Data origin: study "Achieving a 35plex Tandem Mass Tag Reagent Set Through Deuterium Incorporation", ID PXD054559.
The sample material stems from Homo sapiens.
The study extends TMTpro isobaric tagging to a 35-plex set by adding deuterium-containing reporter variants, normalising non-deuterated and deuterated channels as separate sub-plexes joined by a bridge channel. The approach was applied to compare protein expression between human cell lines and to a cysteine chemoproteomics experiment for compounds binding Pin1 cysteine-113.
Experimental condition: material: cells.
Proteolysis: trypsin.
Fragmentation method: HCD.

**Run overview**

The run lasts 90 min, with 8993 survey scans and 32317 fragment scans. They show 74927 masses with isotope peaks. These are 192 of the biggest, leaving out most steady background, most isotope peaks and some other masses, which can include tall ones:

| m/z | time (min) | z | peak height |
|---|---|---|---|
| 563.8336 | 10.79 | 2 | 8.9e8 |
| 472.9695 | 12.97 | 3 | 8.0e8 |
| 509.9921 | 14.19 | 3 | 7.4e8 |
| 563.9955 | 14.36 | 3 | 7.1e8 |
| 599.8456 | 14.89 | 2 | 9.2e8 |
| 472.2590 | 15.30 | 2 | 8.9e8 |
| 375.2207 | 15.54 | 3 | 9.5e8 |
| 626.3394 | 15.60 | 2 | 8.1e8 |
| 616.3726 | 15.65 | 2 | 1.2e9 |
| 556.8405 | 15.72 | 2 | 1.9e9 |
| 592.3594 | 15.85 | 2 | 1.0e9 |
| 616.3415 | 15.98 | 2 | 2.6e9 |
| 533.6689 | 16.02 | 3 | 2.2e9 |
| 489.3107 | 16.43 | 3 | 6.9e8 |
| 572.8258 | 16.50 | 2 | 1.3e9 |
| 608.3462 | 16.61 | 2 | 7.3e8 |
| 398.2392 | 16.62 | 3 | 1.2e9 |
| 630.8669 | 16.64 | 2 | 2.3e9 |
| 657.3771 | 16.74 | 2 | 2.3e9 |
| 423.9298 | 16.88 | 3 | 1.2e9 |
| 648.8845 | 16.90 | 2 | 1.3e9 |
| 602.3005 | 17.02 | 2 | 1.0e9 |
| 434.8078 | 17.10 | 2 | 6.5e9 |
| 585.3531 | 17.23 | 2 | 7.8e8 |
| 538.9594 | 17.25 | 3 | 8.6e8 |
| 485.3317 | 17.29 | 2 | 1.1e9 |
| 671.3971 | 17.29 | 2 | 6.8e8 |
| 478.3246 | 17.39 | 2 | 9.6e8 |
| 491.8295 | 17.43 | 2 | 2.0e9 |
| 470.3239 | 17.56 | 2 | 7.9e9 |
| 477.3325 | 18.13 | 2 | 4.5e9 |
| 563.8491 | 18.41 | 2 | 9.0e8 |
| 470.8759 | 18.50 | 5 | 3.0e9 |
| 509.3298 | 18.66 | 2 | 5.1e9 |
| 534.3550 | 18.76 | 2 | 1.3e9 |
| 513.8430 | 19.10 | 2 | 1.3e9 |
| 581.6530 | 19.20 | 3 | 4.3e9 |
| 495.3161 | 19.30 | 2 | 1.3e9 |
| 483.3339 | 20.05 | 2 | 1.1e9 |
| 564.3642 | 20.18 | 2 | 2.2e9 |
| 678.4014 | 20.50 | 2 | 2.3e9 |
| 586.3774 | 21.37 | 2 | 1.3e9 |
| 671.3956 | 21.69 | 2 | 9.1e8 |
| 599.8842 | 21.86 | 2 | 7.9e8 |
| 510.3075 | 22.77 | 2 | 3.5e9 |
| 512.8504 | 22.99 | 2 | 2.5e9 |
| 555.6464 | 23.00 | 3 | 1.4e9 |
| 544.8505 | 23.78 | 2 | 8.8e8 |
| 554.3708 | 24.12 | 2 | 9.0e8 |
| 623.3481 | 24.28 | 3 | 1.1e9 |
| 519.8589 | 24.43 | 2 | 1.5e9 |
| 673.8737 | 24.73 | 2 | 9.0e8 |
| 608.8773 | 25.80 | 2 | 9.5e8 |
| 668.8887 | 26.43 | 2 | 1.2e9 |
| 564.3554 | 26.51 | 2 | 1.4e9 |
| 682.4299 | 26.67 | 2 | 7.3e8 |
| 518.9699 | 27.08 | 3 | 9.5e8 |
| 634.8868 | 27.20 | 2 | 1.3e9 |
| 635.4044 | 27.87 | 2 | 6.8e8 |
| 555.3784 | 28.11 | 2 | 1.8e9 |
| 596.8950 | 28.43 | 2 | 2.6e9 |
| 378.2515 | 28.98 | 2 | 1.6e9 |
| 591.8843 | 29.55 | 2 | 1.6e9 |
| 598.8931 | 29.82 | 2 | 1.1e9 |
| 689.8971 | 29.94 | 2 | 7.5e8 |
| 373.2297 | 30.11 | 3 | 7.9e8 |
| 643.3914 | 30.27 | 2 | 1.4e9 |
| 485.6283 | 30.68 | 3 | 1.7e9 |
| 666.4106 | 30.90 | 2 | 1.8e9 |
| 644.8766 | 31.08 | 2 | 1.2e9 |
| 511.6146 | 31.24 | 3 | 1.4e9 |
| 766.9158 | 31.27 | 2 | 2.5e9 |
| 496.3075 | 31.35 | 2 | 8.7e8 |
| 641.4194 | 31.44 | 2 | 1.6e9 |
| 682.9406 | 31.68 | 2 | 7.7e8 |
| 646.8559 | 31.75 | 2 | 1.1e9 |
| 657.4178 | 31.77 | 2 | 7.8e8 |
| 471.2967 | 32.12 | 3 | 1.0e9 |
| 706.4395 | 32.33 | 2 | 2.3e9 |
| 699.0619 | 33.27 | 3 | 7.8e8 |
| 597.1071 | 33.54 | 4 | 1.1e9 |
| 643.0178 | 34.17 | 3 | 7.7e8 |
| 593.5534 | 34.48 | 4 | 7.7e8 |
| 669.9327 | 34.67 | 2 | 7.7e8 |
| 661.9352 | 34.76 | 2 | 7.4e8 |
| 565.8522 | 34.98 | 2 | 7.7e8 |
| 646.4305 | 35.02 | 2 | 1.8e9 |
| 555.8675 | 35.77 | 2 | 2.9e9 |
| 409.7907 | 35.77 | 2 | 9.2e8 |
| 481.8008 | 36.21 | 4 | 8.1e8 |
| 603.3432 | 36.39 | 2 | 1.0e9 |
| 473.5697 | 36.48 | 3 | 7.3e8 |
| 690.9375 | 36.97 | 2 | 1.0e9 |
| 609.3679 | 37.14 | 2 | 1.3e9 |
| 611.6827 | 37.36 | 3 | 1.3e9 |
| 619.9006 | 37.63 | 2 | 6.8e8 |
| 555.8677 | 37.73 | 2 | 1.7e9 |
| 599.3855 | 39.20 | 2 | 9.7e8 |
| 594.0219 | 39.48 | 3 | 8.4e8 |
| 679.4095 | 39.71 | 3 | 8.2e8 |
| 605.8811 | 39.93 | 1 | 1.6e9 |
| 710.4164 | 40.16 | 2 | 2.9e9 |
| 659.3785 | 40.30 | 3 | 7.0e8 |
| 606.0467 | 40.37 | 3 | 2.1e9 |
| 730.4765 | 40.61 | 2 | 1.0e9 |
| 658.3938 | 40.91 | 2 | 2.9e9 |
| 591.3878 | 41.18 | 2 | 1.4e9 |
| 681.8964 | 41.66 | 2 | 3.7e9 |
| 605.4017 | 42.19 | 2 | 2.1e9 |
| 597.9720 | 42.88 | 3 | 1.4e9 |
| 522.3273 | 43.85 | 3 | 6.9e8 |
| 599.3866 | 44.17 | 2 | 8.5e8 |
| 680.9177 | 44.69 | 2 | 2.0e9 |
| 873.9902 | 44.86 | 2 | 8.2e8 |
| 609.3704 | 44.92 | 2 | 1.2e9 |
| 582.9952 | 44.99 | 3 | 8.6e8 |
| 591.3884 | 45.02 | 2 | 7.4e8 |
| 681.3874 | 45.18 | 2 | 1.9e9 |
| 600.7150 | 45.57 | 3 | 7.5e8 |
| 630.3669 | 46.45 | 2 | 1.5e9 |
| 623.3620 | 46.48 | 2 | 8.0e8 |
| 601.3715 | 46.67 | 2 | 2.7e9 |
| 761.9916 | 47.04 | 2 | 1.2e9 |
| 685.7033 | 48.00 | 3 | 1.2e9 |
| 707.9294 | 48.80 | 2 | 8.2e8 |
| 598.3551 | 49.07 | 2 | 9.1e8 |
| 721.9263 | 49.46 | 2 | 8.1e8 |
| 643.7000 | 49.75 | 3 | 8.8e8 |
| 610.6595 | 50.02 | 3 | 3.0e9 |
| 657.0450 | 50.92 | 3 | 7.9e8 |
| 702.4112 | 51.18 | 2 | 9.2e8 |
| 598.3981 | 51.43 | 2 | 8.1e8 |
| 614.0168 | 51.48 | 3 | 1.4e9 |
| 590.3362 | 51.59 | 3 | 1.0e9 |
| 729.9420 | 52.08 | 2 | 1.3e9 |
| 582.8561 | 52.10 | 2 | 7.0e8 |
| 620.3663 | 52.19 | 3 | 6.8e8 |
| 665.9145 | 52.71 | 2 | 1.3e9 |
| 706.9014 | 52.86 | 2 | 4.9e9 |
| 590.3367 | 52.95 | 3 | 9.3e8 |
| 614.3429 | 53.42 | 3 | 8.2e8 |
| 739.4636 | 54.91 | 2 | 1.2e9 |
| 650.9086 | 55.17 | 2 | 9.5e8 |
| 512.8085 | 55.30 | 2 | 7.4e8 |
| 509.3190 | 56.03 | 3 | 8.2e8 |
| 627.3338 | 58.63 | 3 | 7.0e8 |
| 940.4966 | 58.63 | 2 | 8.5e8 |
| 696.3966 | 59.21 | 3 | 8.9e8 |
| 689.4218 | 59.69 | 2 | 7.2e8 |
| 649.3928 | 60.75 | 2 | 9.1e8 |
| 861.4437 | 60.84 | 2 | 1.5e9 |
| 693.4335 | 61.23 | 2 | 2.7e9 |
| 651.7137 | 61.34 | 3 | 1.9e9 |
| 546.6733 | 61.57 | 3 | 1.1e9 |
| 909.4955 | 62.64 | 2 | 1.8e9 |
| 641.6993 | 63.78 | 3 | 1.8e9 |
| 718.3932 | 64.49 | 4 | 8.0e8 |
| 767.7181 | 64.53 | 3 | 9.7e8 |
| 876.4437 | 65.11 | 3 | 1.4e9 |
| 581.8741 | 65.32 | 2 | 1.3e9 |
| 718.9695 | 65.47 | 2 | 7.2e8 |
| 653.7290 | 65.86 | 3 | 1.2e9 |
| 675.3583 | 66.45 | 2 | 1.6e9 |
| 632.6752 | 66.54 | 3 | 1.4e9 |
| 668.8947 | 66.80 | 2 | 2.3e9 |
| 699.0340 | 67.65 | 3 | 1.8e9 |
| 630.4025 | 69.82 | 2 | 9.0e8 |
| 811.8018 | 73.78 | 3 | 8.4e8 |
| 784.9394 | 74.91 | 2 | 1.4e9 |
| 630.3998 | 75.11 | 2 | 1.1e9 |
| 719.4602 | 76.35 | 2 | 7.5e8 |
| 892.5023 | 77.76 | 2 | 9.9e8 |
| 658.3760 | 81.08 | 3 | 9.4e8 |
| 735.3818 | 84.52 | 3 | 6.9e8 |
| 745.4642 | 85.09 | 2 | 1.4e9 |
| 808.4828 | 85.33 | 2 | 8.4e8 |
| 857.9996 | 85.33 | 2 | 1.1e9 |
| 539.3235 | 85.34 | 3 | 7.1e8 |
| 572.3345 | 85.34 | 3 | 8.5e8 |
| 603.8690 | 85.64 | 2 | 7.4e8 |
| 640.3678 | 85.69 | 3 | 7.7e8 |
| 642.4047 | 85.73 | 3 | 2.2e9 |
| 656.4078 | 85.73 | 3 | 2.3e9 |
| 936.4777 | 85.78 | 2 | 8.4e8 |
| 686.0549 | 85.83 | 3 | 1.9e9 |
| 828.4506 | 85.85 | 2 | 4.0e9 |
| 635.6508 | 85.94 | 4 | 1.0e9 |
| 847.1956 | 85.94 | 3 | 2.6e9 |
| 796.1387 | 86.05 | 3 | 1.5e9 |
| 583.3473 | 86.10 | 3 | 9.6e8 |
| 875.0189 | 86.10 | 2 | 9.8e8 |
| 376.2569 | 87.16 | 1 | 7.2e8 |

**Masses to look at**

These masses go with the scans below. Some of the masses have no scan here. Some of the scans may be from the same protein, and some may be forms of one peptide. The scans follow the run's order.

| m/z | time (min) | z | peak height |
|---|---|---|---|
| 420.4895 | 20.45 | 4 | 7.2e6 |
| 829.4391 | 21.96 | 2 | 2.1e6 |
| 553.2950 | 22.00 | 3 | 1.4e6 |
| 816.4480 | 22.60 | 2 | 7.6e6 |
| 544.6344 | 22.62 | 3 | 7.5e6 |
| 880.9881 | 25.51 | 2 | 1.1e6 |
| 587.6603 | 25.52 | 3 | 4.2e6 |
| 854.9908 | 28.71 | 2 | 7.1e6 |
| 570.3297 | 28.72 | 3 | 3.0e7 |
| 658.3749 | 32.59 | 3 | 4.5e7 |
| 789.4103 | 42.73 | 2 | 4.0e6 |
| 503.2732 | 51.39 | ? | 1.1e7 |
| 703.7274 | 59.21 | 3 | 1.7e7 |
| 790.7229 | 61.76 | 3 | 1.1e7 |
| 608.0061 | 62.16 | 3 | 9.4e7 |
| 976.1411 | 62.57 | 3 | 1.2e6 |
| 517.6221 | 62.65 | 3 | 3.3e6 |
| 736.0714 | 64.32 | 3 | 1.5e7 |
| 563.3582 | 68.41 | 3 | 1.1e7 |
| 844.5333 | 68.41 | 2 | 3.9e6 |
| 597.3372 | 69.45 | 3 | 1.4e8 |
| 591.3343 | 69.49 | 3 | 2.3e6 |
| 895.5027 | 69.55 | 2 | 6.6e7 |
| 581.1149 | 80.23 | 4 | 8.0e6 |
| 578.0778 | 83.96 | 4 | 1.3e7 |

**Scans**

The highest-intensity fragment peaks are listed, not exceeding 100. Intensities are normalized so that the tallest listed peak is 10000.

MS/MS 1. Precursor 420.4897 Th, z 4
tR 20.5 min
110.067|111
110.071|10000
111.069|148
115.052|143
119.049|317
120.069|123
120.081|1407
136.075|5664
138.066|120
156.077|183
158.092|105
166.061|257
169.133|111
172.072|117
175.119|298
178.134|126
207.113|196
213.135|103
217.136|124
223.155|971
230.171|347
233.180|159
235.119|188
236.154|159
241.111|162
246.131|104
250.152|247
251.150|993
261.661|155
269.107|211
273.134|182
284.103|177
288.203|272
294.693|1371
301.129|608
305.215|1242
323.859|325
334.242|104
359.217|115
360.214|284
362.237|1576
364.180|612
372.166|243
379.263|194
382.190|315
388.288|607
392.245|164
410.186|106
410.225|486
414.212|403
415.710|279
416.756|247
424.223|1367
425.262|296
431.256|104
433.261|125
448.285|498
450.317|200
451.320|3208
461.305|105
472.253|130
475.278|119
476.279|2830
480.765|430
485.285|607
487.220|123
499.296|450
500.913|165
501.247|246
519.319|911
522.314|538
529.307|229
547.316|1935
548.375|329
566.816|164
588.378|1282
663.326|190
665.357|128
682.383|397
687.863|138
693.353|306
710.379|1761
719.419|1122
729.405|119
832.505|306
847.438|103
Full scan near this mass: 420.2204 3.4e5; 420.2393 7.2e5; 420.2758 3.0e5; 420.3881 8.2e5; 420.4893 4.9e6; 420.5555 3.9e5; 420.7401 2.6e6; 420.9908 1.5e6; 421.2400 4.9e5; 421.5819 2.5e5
Matched peaks: 110.071 immonium H, 136.075 immonium Y, 451.320 y1, 476.279 b2, 547.316 b3, 710.379 b4, 362.237 b1, 294.693 y2^2, 424.223 b5^2, 588.378 y2, 305.215 tag ion, 719.419 y3, 251.150 internal HL, 223.155 internal HL-28, 519.319 a3, 301.129 internal YH, 485.285 y5^2, 448.285 a2, 480.765 b6^2, 414.212 internal YHL, 682.383 a4, 323.859 y5^3, 382.190 internal HLM, 693.353 b4-17, 832.505 y4, 360.214 y3^2, 415.710 b5-17^2, 416.756 y4^2, 372.166 internal AYH, 529.307 b3-18, 269.107 internal MH, 273.134 internal YH-28, 566.816 y6^2, 241.111 internal MH-28, 472.253 b6-17^2, 334.242 a1, 847.438 b5
Top candidate: [TMTpro]-GNAYHLMHK[TMTpro] 0.99
From: Deubiquitinase DESI2 (DESI2, Q9BSY9)

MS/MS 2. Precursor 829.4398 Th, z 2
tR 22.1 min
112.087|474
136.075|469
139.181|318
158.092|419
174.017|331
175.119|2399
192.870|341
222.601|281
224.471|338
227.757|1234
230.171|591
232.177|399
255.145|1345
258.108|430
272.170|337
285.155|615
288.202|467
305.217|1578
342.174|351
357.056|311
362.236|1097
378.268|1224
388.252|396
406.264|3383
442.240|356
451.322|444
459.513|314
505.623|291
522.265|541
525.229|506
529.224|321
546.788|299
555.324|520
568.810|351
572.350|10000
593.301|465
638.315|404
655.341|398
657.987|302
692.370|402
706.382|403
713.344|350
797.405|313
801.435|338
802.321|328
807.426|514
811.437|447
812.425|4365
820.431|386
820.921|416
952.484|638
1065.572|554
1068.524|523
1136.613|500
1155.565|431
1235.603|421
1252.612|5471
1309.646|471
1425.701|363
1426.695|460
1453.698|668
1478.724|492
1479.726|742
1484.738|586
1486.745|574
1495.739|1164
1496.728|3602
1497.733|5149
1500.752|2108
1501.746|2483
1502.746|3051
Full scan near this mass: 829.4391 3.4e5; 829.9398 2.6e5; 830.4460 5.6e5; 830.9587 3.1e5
Matched peaks: 1252.612 y12, 406.264 b1, 175.119 y1, 255.145 y2-17, 378.268 a1, 952.484 b7, 1065.572 b8, 522.265 y4, 1068.524 y10, 807.426 y7, 1136.613 b9, 112.087 immonium R-17, 136.075 immonium Y, 593.301 y5, 1155.565 y11, 1235.603 y12-17, 158.092 y1-17, 820.921 prec-17^2, 706.382 y6, 820.431 prec-18^2, 342.174 y3-17, 272.170 y2
Top candidate: [TMTpro]-TPSSSSTLAYSPR 0.99
From: E3 ubiquitin-protein ligase TRAF7 (TRAF7, Q6Q0C0)

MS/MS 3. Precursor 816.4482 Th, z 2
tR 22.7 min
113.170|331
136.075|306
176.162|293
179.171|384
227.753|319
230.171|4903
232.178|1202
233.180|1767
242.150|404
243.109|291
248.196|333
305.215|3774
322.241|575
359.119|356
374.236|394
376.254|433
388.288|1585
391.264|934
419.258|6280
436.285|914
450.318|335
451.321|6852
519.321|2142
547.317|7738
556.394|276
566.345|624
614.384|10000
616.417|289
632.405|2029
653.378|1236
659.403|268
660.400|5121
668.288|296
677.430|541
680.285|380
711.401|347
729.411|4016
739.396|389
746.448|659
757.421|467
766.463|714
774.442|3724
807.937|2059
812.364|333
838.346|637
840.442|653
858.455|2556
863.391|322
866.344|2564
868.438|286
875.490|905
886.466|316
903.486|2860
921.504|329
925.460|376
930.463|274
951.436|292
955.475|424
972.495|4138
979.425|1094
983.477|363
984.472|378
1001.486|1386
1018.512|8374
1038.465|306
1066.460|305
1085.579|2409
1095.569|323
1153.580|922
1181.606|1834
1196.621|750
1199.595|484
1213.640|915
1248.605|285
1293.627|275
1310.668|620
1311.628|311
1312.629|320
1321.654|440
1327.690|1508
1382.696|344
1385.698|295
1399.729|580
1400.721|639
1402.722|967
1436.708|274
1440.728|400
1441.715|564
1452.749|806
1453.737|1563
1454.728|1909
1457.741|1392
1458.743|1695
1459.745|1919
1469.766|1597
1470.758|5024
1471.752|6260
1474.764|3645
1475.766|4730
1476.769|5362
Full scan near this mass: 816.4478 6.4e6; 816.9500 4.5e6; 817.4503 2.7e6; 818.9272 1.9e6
Matched peaks: 614.384 y2, 1018.512 b6, 547.317 b2, 451.321 y1, 419.258 b1, 660.400 b3, 972.495 y5, 729.411 y3, 305.215 tag ion, 774.442 b4, 903.486 b5, 858.455 y4, 1085.579 y6, 519.321 a2, 807.937 prec-17^2, 632.405 a3, 1001.486 b6-17, 391.264 a1, 1213.640 y7, 875.490 a5, 1196.621 y7-17, 746.448 a4, 840.442 y4-18, 757.421 b4-17, 955.475 y5-17, 242.150 internal QL, 359.119 internal NED, 711.401 y3-18, 886.466 b5-17, 136.075 immonium Y
Top candidate: [TMTpro]-NQLNEDYK[TMTpro] 0.99
From: Ubiquitin carboxyl-terminal hydrolase 48 (USP48, Q86UV5)

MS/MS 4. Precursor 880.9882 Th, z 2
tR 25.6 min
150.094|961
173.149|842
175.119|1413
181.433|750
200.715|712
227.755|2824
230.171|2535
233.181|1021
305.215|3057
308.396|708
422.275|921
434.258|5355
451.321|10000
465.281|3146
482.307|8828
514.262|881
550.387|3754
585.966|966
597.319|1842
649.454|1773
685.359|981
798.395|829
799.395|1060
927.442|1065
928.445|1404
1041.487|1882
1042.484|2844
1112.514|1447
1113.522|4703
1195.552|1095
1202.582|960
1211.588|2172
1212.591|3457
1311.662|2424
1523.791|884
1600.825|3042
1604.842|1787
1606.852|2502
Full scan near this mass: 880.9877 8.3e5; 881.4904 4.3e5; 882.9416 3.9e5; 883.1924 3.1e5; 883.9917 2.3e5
Matched peaks: 451.321 y1, 434.258 b1, 550.387 y2, 305.215 tag ion, 1211.588 b8, 1041.487 b6, 597.319 b2, 649.454 y3, 1112.514 b7, 927.442 b5, 798.395 b4
Top candidate: [TMTpro]-EYSNENAVVK[TMTpro] 0.99
From: Receptor-interacting serine/threonine-protein kinase 1 (RIPK1, Q13546)

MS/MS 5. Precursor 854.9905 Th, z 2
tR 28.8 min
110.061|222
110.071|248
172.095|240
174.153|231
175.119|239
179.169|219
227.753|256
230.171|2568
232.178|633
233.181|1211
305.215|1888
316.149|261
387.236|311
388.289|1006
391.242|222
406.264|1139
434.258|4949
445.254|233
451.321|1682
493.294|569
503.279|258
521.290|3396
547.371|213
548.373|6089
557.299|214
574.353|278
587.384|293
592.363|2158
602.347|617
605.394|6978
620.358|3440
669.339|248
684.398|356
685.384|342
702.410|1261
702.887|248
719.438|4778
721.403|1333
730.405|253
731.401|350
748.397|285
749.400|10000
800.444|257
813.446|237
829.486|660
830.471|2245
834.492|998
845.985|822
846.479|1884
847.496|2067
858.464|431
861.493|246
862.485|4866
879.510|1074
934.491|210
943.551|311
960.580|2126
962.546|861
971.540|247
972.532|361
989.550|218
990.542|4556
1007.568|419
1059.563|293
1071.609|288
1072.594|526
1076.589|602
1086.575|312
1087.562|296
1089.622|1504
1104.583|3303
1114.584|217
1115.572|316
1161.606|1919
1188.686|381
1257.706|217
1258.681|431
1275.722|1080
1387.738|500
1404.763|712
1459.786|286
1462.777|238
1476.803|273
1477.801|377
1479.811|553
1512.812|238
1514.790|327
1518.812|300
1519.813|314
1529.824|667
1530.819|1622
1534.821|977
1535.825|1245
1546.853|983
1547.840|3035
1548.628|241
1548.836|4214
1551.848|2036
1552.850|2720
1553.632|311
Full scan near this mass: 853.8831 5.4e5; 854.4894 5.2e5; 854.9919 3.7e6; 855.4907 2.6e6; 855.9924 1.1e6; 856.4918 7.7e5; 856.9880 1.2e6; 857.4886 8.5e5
Matched peaks: 749.400 b4, 605.394 y3, 548.373 y2, 434.258 b1, 862.485 b5, 719.438 y4, 990.542 b6, 620.358 b3, 521.290 b2, 1104.583 b7, 830.471 y5-17, 592.363 a3, 960.580 y6, 847.496 y5, 1161.606 b8, 305.215 tag ion, 846.479 prec-17^2, 451.321 y1, 1089.622 y7, 721.403 a4, 702.410 y4-17, 406.264 a1, 1275.722 y9, 834.492 a5, 962.546 a6, 845.985 prec-18^2, 602.347 b3-18, 1076.589 a7, 493.294 a2, 1072.594 y7-17, 1188.686 y8, 972.532 b6-18, 1086.575 b7-18, 943.551 y6-17, 1087.562 b7-17, 587.384 y3-18, 1071.609 y7-18, 316.149 internal SVE, 503.279 b2-18, 1257.706 y9-18
Top candidate: [TMTpro]-ESVELQNGPK[TMTpro] 0.99
From: Choline/ethanolamine transporter FLVCR1 (FLVCR1, Q9Y5Y0)

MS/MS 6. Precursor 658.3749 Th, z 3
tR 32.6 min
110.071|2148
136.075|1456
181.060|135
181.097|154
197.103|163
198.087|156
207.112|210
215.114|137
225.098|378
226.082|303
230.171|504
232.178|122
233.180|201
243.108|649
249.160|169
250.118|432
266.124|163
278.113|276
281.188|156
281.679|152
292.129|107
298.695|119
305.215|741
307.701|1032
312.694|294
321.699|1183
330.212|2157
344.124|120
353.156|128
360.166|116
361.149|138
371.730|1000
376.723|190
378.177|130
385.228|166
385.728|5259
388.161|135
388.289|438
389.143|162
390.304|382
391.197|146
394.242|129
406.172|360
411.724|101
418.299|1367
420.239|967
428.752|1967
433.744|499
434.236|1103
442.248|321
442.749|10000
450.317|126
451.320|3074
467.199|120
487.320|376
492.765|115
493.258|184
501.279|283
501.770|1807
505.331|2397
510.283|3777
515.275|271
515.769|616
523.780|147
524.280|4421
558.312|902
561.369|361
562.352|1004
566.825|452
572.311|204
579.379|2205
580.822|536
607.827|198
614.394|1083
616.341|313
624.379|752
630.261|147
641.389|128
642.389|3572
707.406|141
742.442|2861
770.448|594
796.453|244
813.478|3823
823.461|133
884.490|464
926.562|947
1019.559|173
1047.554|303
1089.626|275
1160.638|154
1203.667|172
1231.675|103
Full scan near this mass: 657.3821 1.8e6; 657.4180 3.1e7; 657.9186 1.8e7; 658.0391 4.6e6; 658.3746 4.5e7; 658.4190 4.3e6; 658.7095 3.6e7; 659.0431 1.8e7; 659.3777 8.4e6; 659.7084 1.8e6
Matched peaks: 442.749 b5^2, 385.728 b4^2, 524.280 b6^2, 813.478 y4, 642.389 b3, 451.320 y1, 742.442 y3, 505.331 b2, 579.379 y2, 110.071 immonium H, 136.075 immonium Y, 418.299 b1, 321.699 b3^2, 434.236 b5-17^2, 614.394 a3, 562.352 y2-17, 926.562 y5, 624.379 b3-18, 305.215 tag ion, 243.108 internal QN, 515.769 b6-17^2, 770.448 b4, 580.822 b7^2, 433.744 b5-18^2, 884.490 b5, 250.118 internal NY-28, 390.304 a1, 225.098 internal SH, 487.320 b2-18, 561.369 y2-18, 406.172 internal QNY, 616.341 b8^2, 1047.554 b6, 312.694 b3-18^2, 278.113 internal NY, 1089.626 y6, 515.275 b6-18^2, 796.453 y4-17, 572.311 b7-17^2, 607.827 b8-17^2, 376.723 b4-18^2, 1019.559 a6, 1203.667 y7, 197.103 internal SH-28, 266.124 internal HQ, 1160.638 b7, 281.679 y2-17^2, 391.197 internal NYI, 215.114 internal QN-28, 353.156 internal SHQ, 467.199 internal SHQN, 292.129 internal YQ, 1231.675 b8
Top candidate: [TMTpro]-ISHQNYIAYQK[TMTpro] 0.99
From: Ubiquitin carboxyl-terminal hydrolase 48 (USP48, Q86UV5)

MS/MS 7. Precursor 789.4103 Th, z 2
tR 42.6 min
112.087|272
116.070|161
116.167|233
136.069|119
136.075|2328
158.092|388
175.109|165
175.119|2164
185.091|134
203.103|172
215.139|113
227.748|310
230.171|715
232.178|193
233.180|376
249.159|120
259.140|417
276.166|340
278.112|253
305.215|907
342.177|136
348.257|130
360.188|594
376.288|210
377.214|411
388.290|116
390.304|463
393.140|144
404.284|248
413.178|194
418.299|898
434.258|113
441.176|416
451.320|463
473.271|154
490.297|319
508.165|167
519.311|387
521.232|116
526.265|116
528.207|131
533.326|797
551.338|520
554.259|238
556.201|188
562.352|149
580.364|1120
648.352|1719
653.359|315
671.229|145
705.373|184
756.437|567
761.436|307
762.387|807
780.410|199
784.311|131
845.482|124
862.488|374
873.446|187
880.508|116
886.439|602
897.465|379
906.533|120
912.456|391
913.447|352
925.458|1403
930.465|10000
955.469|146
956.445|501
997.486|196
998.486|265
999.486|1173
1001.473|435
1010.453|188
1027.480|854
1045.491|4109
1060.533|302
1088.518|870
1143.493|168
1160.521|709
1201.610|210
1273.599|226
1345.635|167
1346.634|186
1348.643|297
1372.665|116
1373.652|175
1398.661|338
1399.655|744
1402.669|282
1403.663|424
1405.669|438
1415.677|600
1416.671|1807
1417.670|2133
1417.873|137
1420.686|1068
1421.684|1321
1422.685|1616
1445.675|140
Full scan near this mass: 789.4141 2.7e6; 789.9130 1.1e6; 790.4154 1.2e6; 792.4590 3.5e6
Matched peaks: 930.465 y8, 1045.491 y9, 136.075 immonium Y, 175.119 y1, 648.352 b3, 925.458 b6, 305.215 tag ion, 418.299 b1, 1088.518 b7, 1027.480 y9-18, 762.387 b5, 533.326 b2, 1160.521 y10, 360.188 y3-17, 390.304 a1, 259.140 y2-17, 441.176 internal GGYY, 377.214 y3, 912.456 y8-18, 158.092 y1-17, 897.465 a6, 913.447 y8-17, 276.166 y2, 490.297 y4, 653.359 y5, 112.087 immonium R-17, 278.112 internal GGY, 1201.610 b8, 780.410 prec-18^2, 873.446 y7, 705.373 b4, 203.103 internal TT, 1143.493 y10-17, 175.109 internal TT-28, 473.271 y4-17, 393.140 internal N[Deamidated]GGY, 185.091 internal TT-18, 215.139 internal IT
Top candidate: [TMTpro]-LDN[Deamidated]GGYYITTR 0.99
From: Tyrosine-protein kinase Yes (YES1, P07947) (or a close relative)

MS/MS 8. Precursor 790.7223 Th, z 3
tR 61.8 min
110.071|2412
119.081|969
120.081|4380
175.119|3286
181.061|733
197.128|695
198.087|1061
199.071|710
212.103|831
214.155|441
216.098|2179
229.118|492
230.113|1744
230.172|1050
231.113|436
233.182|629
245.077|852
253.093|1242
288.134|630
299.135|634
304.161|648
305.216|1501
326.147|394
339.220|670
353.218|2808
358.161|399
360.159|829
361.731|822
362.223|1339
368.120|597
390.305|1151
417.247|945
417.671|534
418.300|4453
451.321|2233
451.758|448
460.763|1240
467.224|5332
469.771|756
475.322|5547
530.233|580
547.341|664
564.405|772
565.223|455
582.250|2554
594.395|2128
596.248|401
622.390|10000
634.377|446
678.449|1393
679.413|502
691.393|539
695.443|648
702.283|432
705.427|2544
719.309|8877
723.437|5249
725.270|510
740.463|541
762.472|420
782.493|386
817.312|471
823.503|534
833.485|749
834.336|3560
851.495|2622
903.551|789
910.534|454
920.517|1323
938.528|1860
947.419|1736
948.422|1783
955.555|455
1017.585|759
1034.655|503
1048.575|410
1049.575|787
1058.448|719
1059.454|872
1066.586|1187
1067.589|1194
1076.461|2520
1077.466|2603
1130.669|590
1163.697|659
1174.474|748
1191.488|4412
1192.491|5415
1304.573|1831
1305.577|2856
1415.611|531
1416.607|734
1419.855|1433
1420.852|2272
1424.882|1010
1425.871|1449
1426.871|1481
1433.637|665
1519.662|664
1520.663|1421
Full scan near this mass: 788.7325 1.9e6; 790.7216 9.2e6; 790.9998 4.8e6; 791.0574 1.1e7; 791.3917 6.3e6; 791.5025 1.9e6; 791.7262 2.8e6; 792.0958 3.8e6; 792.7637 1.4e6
Matched peaks: 622.390 b3, 719.309 y5, 475.322 b2, 1192.491 y9 13C, 467.224 y3, 723.437 b4, 418.300 b1, 1191.488 y9, 120.081 immonium F, 834.336 y6, 175.119 y1, 1305.577 y10 13C, 851.495 b5, 1077.466 y8 13C, 582.250 y4, 705.427 b4-18, 1076.461 y8, 110.071 immonium H, 216.098 internal QS, 594.395 a3, 938.528 b6, 1304.573 y10, 948.422 y15^2, 230.113 internal TQ, 947.419 y7, 305.216 tag ion, 920.517 b6-18, 253.093 internal DH, 1067.589 b7 13C, 1066.586 b7, 390.305 a1, 198.087 internal QS-18, 1059.454 y8-18 13C, 245.077 internal DE, 212.103 internal TQ-18, 360.159 y5^2, 833.485 b5-18, 1174.474 y9-17, 1416.607 y11-17 13C, 1058.448 y8-18, 1519.662 y12, 304.161 y2, 695.443 a4, 368.120 internal DHD, 417.671 y6^2, 823.503 a5, 1415.611 y11-17, 229.118 internal ID, 817.312 y6-17, 565.223 y4-17, 910.534 a6, 702.283 y5-17, 1048.575 b7-18, 596.248 y9^2, 358.161 internal IDE
Top candidate: [TMTpro]-LGFTQSQIDEIDHDYER 0.99
From: Receptor-interacting serine/threonine-protein kinase 1 (RIPK1, Q13546)

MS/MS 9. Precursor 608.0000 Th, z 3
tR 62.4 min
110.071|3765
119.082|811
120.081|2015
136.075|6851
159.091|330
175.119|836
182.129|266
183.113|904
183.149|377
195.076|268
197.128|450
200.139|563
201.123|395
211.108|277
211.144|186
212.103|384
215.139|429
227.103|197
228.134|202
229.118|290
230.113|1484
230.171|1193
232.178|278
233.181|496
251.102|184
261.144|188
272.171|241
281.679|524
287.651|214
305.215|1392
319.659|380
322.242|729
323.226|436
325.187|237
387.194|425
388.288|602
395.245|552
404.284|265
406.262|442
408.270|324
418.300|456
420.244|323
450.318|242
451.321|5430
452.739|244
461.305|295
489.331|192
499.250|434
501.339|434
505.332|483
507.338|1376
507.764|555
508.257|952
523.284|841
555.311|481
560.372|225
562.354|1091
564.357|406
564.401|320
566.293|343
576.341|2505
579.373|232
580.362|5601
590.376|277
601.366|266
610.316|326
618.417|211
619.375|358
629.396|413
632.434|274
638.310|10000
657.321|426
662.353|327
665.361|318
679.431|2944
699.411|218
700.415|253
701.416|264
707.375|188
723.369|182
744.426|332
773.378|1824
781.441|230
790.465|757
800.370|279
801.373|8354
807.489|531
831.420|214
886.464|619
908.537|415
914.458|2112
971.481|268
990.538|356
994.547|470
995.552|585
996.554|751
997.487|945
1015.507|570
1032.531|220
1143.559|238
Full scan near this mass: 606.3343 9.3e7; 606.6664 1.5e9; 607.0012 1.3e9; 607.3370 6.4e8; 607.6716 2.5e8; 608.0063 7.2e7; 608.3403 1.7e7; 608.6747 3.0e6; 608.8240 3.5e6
Matched peaks: 638.310 b2, 801.373 b3, 136.075 immonium Y, 580.362 y2, 451.321 y1, 679.431 y3, 914.458 b4, 773.378 a3, 230.113 internal TQ, 305.215 tag ion, 562.354 y2-18, 997.487 b5-18, 523.284 b1, 790.465 y4-17, 886.464 a4, 1015.507 b5, 200.139 internal QV-28, 395.245 y4-18^2, 807.489 y4, 281.679 y2-18^2, 197.128 internal LT-18, 215.139 internal LT, 908.537 y5, 201.123 internal VE-28, 212.103 internal TQ-18, 159.091 immonium W, 610.316 a2, 229.118 internal VE, 211.108 internal VE-18, 1143.559 b6, 228.134 internal QV
Top candidate: [TMTpro]-W[Dioxidation]DYLTQVEK[TMTpro] 0.90
From: Calcyclin-binding protein (CACYBP, Q9HB71)

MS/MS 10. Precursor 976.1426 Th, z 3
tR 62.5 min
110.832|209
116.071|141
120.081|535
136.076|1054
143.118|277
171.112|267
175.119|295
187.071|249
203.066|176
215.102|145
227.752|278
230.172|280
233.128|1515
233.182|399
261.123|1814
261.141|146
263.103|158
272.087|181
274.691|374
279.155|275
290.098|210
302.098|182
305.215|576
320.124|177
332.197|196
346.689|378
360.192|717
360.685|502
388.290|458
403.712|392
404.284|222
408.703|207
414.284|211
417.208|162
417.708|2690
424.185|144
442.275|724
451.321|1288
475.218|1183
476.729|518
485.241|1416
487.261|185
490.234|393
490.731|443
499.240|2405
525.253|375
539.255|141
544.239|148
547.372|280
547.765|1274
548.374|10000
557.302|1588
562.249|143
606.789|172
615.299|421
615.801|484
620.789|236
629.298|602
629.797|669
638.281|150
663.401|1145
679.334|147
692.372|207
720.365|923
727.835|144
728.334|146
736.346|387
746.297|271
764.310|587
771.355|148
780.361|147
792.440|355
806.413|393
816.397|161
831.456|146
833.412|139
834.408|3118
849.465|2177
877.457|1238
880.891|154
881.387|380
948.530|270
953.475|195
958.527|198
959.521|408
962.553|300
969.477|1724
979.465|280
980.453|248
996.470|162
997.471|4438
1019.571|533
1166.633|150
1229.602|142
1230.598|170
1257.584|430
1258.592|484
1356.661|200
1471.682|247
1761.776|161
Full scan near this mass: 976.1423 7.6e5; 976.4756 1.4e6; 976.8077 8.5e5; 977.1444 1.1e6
Matched peaks: 548.374 y2, 997.471 b5, 834.408 b4, 417.708 b4^2, 499.240 b5^2, 849.465 y5, 261.123 internal YP, 969.477 a5, 557.302 b2, 233.128 internal YP-28, 451.321 y1, 547.765 b6^2, 475.218 internal PYVD, 663.401 y3, 136.076 immonium Y, 720.365 b3, 442.275 b1, 360.192 internal PYV, 629.797 b7^2 13C, 629.298 b7^2, 305.215 tag ion, 120.081 immonium F, 1019.571 y7, 360.685 b3^2, 1258.592 b7 13C, 490.731 b5-17^2, 1257.584 b7, 490.234 b5-18^2, 806.413 a4, 736.346 b9^2, 274.691 y2^2, 792.440 y4, 962.553 y6, 979.465 b5-18, 143.118 internal GL-28, 279.155 b2^2, 171.112 internal GL, 187.071 internal GE, 980.453 b5-17, 1471.682 b9, 620.789 b7-17^2, 414.284 a1, 290.098 internal DSS, 692.372 a3, 408.703 b4-18^2, 1356.661 b8, 302.098 internal GED, 272.087 internal DSS-18, 320.124 internal DFG, 203.066 internal DS, 1230.598 a7 13C, 816.397 b4-18, 263.103 internal DF, 880.891 b12^2, 1166.633 y8, 771.355 b10-17^2, 728.334 b9-17^2 13C, 831.456 y5-18, 215.102 internal VD, 424.185 internal YPY, 727.835 b9-17^2, 562.249 internal PYVDS, 1229.602 a7, 539.255 b6-17^2
Top candidate: [TMTpro]-HDYNYPYVDSSDFGLGEDPK[TMTpro] 0.99
From: Sprouty-related, EVH1 domain-containing protein 2 (SPRED2, Q7Z698)

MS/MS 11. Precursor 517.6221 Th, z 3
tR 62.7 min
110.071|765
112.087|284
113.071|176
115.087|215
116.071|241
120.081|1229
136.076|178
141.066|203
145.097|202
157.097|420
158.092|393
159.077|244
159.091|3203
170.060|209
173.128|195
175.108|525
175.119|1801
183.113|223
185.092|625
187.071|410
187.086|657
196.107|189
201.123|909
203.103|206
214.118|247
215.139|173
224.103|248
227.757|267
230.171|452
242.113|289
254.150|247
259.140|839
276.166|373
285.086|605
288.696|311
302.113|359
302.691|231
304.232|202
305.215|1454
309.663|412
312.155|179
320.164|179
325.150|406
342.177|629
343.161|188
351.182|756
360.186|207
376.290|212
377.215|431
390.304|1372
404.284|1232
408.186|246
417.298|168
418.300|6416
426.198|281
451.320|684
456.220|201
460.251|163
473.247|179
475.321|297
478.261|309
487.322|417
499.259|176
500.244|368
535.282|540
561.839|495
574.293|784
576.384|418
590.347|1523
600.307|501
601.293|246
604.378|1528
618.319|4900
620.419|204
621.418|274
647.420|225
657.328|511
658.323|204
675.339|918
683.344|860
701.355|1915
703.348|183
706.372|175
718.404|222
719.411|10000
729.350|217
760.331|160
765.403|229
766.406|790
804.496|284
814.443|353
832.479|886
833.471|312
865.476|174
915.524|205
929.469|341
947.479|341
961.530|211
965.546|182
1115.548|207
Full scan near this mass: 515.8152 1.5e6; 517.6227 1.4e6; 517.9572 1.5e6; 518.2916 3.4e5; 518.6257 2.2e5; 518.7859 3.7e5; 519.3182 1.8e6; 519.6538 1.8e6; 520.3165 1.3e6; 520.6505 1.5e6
Matched peaks: no assignments
Top candidate: no confident match

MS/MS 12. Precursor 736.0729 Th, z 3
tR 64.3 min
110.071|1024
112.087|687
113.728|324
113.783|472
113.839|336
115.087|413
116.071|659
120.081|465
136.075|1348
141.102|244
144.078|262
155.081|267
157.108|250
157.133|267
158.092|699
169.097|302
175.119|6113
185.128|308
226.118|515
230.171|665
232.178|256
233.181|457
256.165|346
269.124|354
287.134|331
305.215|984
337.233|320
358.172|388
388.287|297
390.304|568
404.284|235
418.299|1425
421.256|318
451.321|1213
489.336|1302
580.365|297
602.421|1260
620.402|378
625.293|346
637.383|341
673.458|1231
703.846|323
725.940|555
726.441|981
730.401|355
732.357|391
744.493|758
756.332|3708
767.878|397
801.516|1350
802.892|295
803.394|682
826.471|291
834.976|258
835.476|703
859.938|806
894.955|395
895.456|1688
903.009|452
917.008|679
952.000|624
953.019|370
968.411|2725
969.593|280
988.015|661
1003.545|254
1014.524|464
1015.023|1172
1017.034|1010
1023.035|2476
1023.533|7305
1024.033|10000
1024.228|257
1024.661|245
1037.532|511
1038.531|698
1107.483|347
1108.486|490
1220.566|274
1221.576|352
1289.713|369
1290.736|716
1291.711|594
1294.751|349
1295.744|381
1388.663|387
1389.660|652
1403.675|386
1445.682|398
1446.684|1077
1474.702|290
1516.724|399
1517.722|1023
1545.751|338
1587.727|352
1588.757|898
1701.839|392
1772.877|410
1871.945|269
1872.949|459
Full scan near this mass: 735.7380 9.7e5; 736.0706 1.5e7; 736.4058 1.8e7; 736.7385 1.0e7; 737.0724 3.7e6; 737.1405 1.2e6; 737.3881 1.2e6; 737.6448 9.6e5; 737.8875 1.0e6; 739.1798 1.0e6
Matched peaks: 175.119 y1, 756.332 y6, 968.411 y8, 418.299 b1, 801.516 b6, 136.075 immonium Y, 489.336 b2, 602.421 b3, 673.458 b4, 305.215 tag ion, 744.493 b5, 158.092 y1-17, 112.087 immonium R-17, 1389.660 y12-17 13C, 390.304 a1, 725.940 b12^2, 226.118 internal AGP, 1516.724 y14-17, 1445.682 y13-17, 894.955 y17^2, 358.172 y3-17, 1388.663 y12-17, 730.401 prec-17^3, 1221.576 y10-17 13C, 1107.483 y9-17, 625.293 y5, 256.165 internal ALA, 287.134 y2-17, 802.892 y15^2, 826.471 b14-17^2, 969.593 b8, 1220.566 y10-17, 834.976 b14^2, 157.108 y1-18
Top candidate: [TMTpro]-LALAAGPALRPDMSYAER 0.99
From: Atrophin-1 (ATN1, P54259)

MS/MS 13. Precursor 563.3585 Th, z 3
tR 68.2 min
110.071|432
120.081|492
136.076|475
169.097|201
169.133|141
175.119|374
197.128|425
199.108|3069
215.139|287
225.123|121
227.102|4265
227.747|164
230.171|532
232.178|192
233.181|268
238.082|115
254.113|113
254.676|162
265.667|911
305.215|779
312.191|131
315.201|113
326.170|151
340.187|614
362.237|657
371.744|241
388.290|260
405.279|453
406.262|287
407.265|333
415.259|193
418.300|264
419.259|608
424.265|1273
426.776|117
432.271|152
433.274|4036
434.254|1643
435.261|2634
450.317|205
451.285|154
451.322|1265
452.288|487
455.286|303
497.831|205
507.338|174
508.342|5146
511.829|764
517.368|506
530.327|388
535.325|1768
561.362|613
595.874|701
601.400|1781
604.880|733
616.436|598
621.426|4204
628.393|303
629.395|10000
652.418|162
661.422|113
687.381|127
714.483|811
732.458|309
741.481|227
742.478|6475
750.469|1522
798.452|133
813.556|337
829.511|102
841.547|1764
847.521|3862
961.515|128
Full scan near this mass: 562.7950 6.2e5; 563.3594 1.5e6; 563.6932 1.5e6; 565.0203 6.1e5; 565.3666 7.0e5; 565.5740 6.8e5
Matched peaks: 629.395 b4, 742.478 b5, 508.342 y2, 227.102 internal PE, 621.426 y3, 433.274 b2, 847.521 y5, 199.108 internal PE-28, 601.400 a4, 841.547 b6, 750.469 y4, 424.265 y5^2, 451.322 y1, 714.483 a5, 305.215 tag ion, 362.237 b1, 340.187 internal PEL, 405.279 a2, 197.128 internal PV, 530.327 b3, 813.556 a6, 732.458 y4-18, 169.097 internal AP, 415.259 b2-18, 254.676 y2^2, 326.170 internal VPE, 169.133 internal PV-28, 829.511 y5-18
Top candidate: [TMTpro]-GAPVIVPELGK[TMTpro] 0.99
From: Nuclear receptor corepressor 2 (NCOR2, Q9Y618)

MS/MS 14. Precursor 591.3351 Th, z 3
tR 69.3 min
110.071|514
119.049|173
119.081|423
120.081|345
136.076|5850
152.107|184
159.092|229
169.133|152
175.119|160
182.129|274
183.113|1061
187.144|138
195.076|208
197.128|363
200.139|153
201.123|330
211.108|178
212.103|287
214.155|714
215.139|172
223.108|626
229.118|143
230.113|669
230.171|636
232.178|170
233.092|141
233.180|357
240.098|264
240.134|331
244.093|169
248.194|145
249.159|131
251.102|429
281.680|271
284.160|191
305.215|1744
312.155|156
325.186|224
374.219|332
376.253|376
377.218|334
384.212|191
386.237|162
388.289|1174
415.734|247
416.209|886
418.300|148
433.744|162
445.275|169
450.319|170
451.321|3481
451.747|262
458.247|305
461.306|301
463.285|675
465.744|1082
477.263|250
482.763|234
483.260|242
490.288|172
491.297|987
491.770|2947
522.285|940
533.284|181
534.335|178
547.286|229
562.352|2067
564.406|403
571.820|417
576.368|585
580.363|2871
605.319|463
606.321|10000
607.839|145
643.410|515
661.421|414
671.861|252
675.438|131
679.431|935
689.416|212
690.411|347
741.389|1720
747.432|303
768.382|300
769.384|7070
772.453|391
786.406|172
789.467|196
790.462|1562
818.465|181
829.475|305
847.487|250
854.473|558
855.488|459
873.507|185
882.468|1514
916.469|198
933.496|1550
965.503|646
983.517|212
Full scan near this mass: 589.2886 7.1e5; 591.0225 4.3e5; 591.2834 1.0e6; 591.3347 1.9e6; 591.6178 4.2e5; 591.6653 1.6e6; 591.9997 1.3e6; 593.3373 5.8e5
Matched peaks: no assignments
Top candidate: unknown

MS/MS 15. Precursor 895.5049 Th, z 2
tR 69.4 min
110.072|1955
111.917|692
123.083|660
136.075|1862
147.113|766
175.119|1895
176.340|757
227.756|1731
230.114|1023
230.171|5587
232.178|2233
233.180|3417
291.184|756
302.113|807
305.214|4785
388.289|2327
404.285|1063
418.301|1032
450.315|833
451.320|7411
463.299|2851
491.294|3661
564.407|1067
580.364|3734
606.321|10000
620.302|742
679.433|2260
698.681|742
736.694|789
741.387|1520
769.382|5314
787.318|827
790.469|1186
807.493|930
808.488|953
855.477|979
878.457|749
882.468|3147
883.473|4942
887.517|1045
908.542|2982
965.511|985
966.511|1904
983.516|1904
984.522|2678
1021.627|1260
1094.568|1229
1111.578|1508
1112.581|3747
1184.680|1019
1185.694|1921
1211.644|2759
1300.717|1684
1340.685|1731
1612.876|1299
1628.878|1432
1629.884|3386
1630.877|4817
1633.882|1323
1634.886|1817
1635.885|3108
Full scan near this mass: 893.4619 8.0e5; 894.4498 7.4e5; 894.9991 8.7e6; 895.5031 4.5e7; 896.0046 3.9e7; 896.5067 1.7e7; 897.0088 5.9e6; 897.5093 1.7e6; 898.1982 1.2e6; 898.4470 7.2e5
Relative to scan 9, this peptide measures about 31.98 Da lighter. Recurring here: scan 9's y1, y2, y3, y4 and y5. Moved by the same mass: scan 9's b1 to 491.294, b2 to 606.321, b3 to 769.382, b4 to 882.468, b5 to 983.516.
Matched peaks: 606.321 b2, 451.320 y1, 769.382 b3, 305.214 tag ion, 580.364 y2, 491.294 b1, 882.468 b4, 908.542 y5, 463.299 a1, 679.433 y3, 983.516 b5, 136.075 immonium Y, 741.387 a3, 1111.578 b6, 1021.627 y6, 790.469 y4-17, 230.114 internal TQ, 1184.680 y7, 965.511 b5-18, 807.493 y4
Top candidate: [TMTpro]-WDYLTQVEK[TMTpro] 0.99
From: Calcyclin-binding protein (CACYBP, Q9HB71)

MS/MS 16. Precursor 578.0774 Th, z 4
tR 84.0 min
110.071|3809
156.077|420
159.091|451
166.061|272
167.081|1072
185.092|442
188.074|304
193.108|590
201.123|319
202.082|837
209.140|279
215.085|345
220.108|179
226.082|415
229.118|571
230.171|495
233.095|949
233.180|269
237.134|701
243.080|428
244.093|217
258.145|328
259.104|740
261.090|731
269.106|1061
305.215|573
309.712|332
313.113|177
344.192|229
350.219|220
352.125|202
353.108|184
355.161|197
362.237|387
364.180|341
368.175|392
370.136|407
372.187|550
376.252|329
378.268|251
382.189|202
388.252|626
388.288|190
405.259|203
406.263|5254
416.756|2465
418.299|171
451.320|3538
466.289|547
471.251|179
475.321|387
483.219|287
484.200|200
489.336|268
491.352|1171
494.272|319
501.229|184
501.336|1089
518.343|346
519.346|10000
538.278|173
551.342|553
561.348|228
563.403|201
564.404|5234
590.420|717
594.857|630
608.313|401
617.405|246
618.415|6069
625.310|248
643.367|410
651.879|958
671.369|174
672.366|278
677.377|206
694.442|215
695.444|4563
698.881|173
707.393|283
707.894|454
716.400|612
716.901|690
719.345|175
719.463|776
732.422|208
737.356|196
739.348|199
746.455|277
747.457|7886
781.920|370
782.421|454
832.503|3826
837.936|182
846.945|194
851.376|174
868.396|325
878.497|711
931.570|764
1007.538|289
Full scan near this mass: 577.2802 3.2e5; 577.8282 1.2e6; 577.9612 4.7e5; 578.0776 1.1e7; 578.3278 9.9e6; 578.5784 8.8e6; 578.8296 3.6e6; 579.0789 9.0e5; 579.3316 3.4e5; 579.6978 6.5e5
Matched peaks: 519.346 b2, 747.457 b4, 618.415 b3, 406.263 b1, 564.404 y2, 695.444 y3, 832.503 y4, 110.071 immonium H, 451.320 y1, 416.756 y4^2, 491.352 a2, 501.336 b2-18, 269.106 internal HM, 651.879 y9^2, 233.095 internal EM-28, 202.082 internal NS, 719.463 a4, 931.570 y5, 259.104 internal NSG, 261.090 internal EM, 590.420 a3, 878.497 b5, 237.134 internal VH, 716.901 y10^2 13C, 594.857 y8^2, 716.400 y10^2, 305.215 tag ion, 229.118 internal VE, 551.342 y7^2, 372.187 internal NSGL, 466.289 y5^2, 707.894 y10-17^2, 782.421 y11^2 13C, 243.080 internal EM-18, 226.082 internal EN-18, 643.367 y9-17^2, 368.175 internal VHM, 781.920 y11^2, 258.145 internal SGL, 201.123 internal VE-28, 1007.538 b6, 707.393 y10-18^2, 209.140 internal VH-28, 378.268 a1, 350.219 internal LVH, 244.093 internal EN, 382.189 internal HML, 837.936 y12-17^2
Top candidate: [TMTpro]-TIVEMENSGLVHMLK[TMTpro] 0.99
From: Cullin-3 (CUL3, Q13618)

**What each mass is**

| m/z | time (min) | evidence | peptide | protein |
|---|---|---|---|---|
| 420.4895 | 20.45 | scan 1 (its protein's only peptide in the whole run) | [TMTpro]-GNAYHLMHK[TMTpro] | DESI2 (rests on one peptide) |
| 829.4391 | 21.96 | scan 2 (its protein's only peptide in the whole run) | [TMTpro]-TPSSSSTLAYSPR | TRAF7 (rests on one peptide) |
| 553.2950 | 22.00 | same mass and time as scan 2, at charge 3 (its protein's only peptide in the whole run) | [TMTpro]-TPSSSSTLAYSPR | TRAF7 (rests on one peptide) |
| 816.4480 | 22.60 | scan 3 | [TMTpro]-NQLNEDYK[TMTpro] | USP48 |
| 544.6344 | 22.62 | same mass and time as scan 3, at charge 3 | [TMTpro]-NQLNEDYK[TMTpro] | USP48 |
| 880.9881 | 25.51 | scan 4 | [TMTpro]-EYSNENAVVK[TMTpro] | RIPK1 |
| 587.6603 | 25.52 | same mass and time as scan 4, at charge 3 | [TMTpro]-EYSNENAVVK[TMTpro] | RIPK1 |
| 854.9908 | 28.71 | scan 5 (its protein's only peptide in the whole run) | [TMTpro]-ESVELQNGPK[TMTpro] | FLVCR1 (rests on one peptide) |
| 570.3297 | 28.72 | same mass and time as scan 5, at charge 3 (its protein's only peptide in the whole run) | [TMTpro]-ESVELQNGPK[TMTpro] | FLVCR1 (rests on one peptide) |
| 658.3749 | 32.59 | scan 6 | [TMTpro]-ISHQNYIAYQK[TMTpro] | USP48 |
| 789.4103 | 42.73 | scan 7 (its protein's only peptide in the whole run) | [TMTpro]-LDN[Deamidated]GGYYITTR | YES1 (or a close relative) (rests on one peptide) |
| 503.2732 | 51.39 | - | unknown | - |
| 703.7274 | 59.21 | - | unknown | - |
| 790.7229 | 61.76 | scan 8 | [TMTpro]-LGFTQSQIDEIDHDYER | RIPK1 |
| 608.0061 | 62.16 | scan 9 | [TMTpro]-W[Dioxidation]DYLTQVEK[TMTpro] | CACYBP |
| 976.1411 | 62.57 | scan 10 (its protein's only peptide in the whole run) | [TMTpro]-HDYNYPYVDSSDFGLGEDPK[TMTpro] | SPRED2 (rests on one peptide) |
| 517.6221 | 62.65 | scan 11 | unknown | - |
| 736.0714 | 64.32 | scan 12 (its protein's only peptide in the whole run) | [TMTpro]-LALAAGPALRPDMSYAER | ATN1 (rests on one peptide) |
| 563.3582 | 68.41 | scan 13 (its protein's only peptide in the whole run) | [TMTpro]-GAPVIVPELGK[TMTpro] | NCOR2 (rests on one peptide) |
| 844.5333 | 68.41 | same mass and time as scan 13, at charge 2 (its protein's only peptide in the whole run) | [TMTpro]-GAPVIVPELGK[TMTpro] | NCOR2 (rests on one peptide) |
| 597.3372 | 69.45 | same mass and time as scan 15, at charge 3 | [TMTpro]-WDYLTQVEK[TMTpro] | CACYBP |
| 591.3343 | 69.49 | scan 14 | unknown | - |
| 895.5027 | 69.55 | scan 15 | [TMTpro]-WDYLTQVEK[TMTpro] | CACYBP |
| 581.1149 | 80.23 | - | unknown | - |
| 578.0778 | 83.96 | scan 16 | [TMTpro]-TIVEMENSGLVHMLK[TMTpro] | CUL3 |

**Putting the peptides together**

- Scans 3 and 6: 2 peptides of Ubiquitin carboxyl-terminal hydrolase 48 (USP48, Q86UV5). These scans cover residues 569-576 and 919-929 of its 1035 residues.
- Scans 4 and 8: 2 peptides of Receptor-interacting serine/threonine-protein kinase 1 (RIPK1, Q13546). These scans cover residues 307-316 and 605-621 of its 671 residues.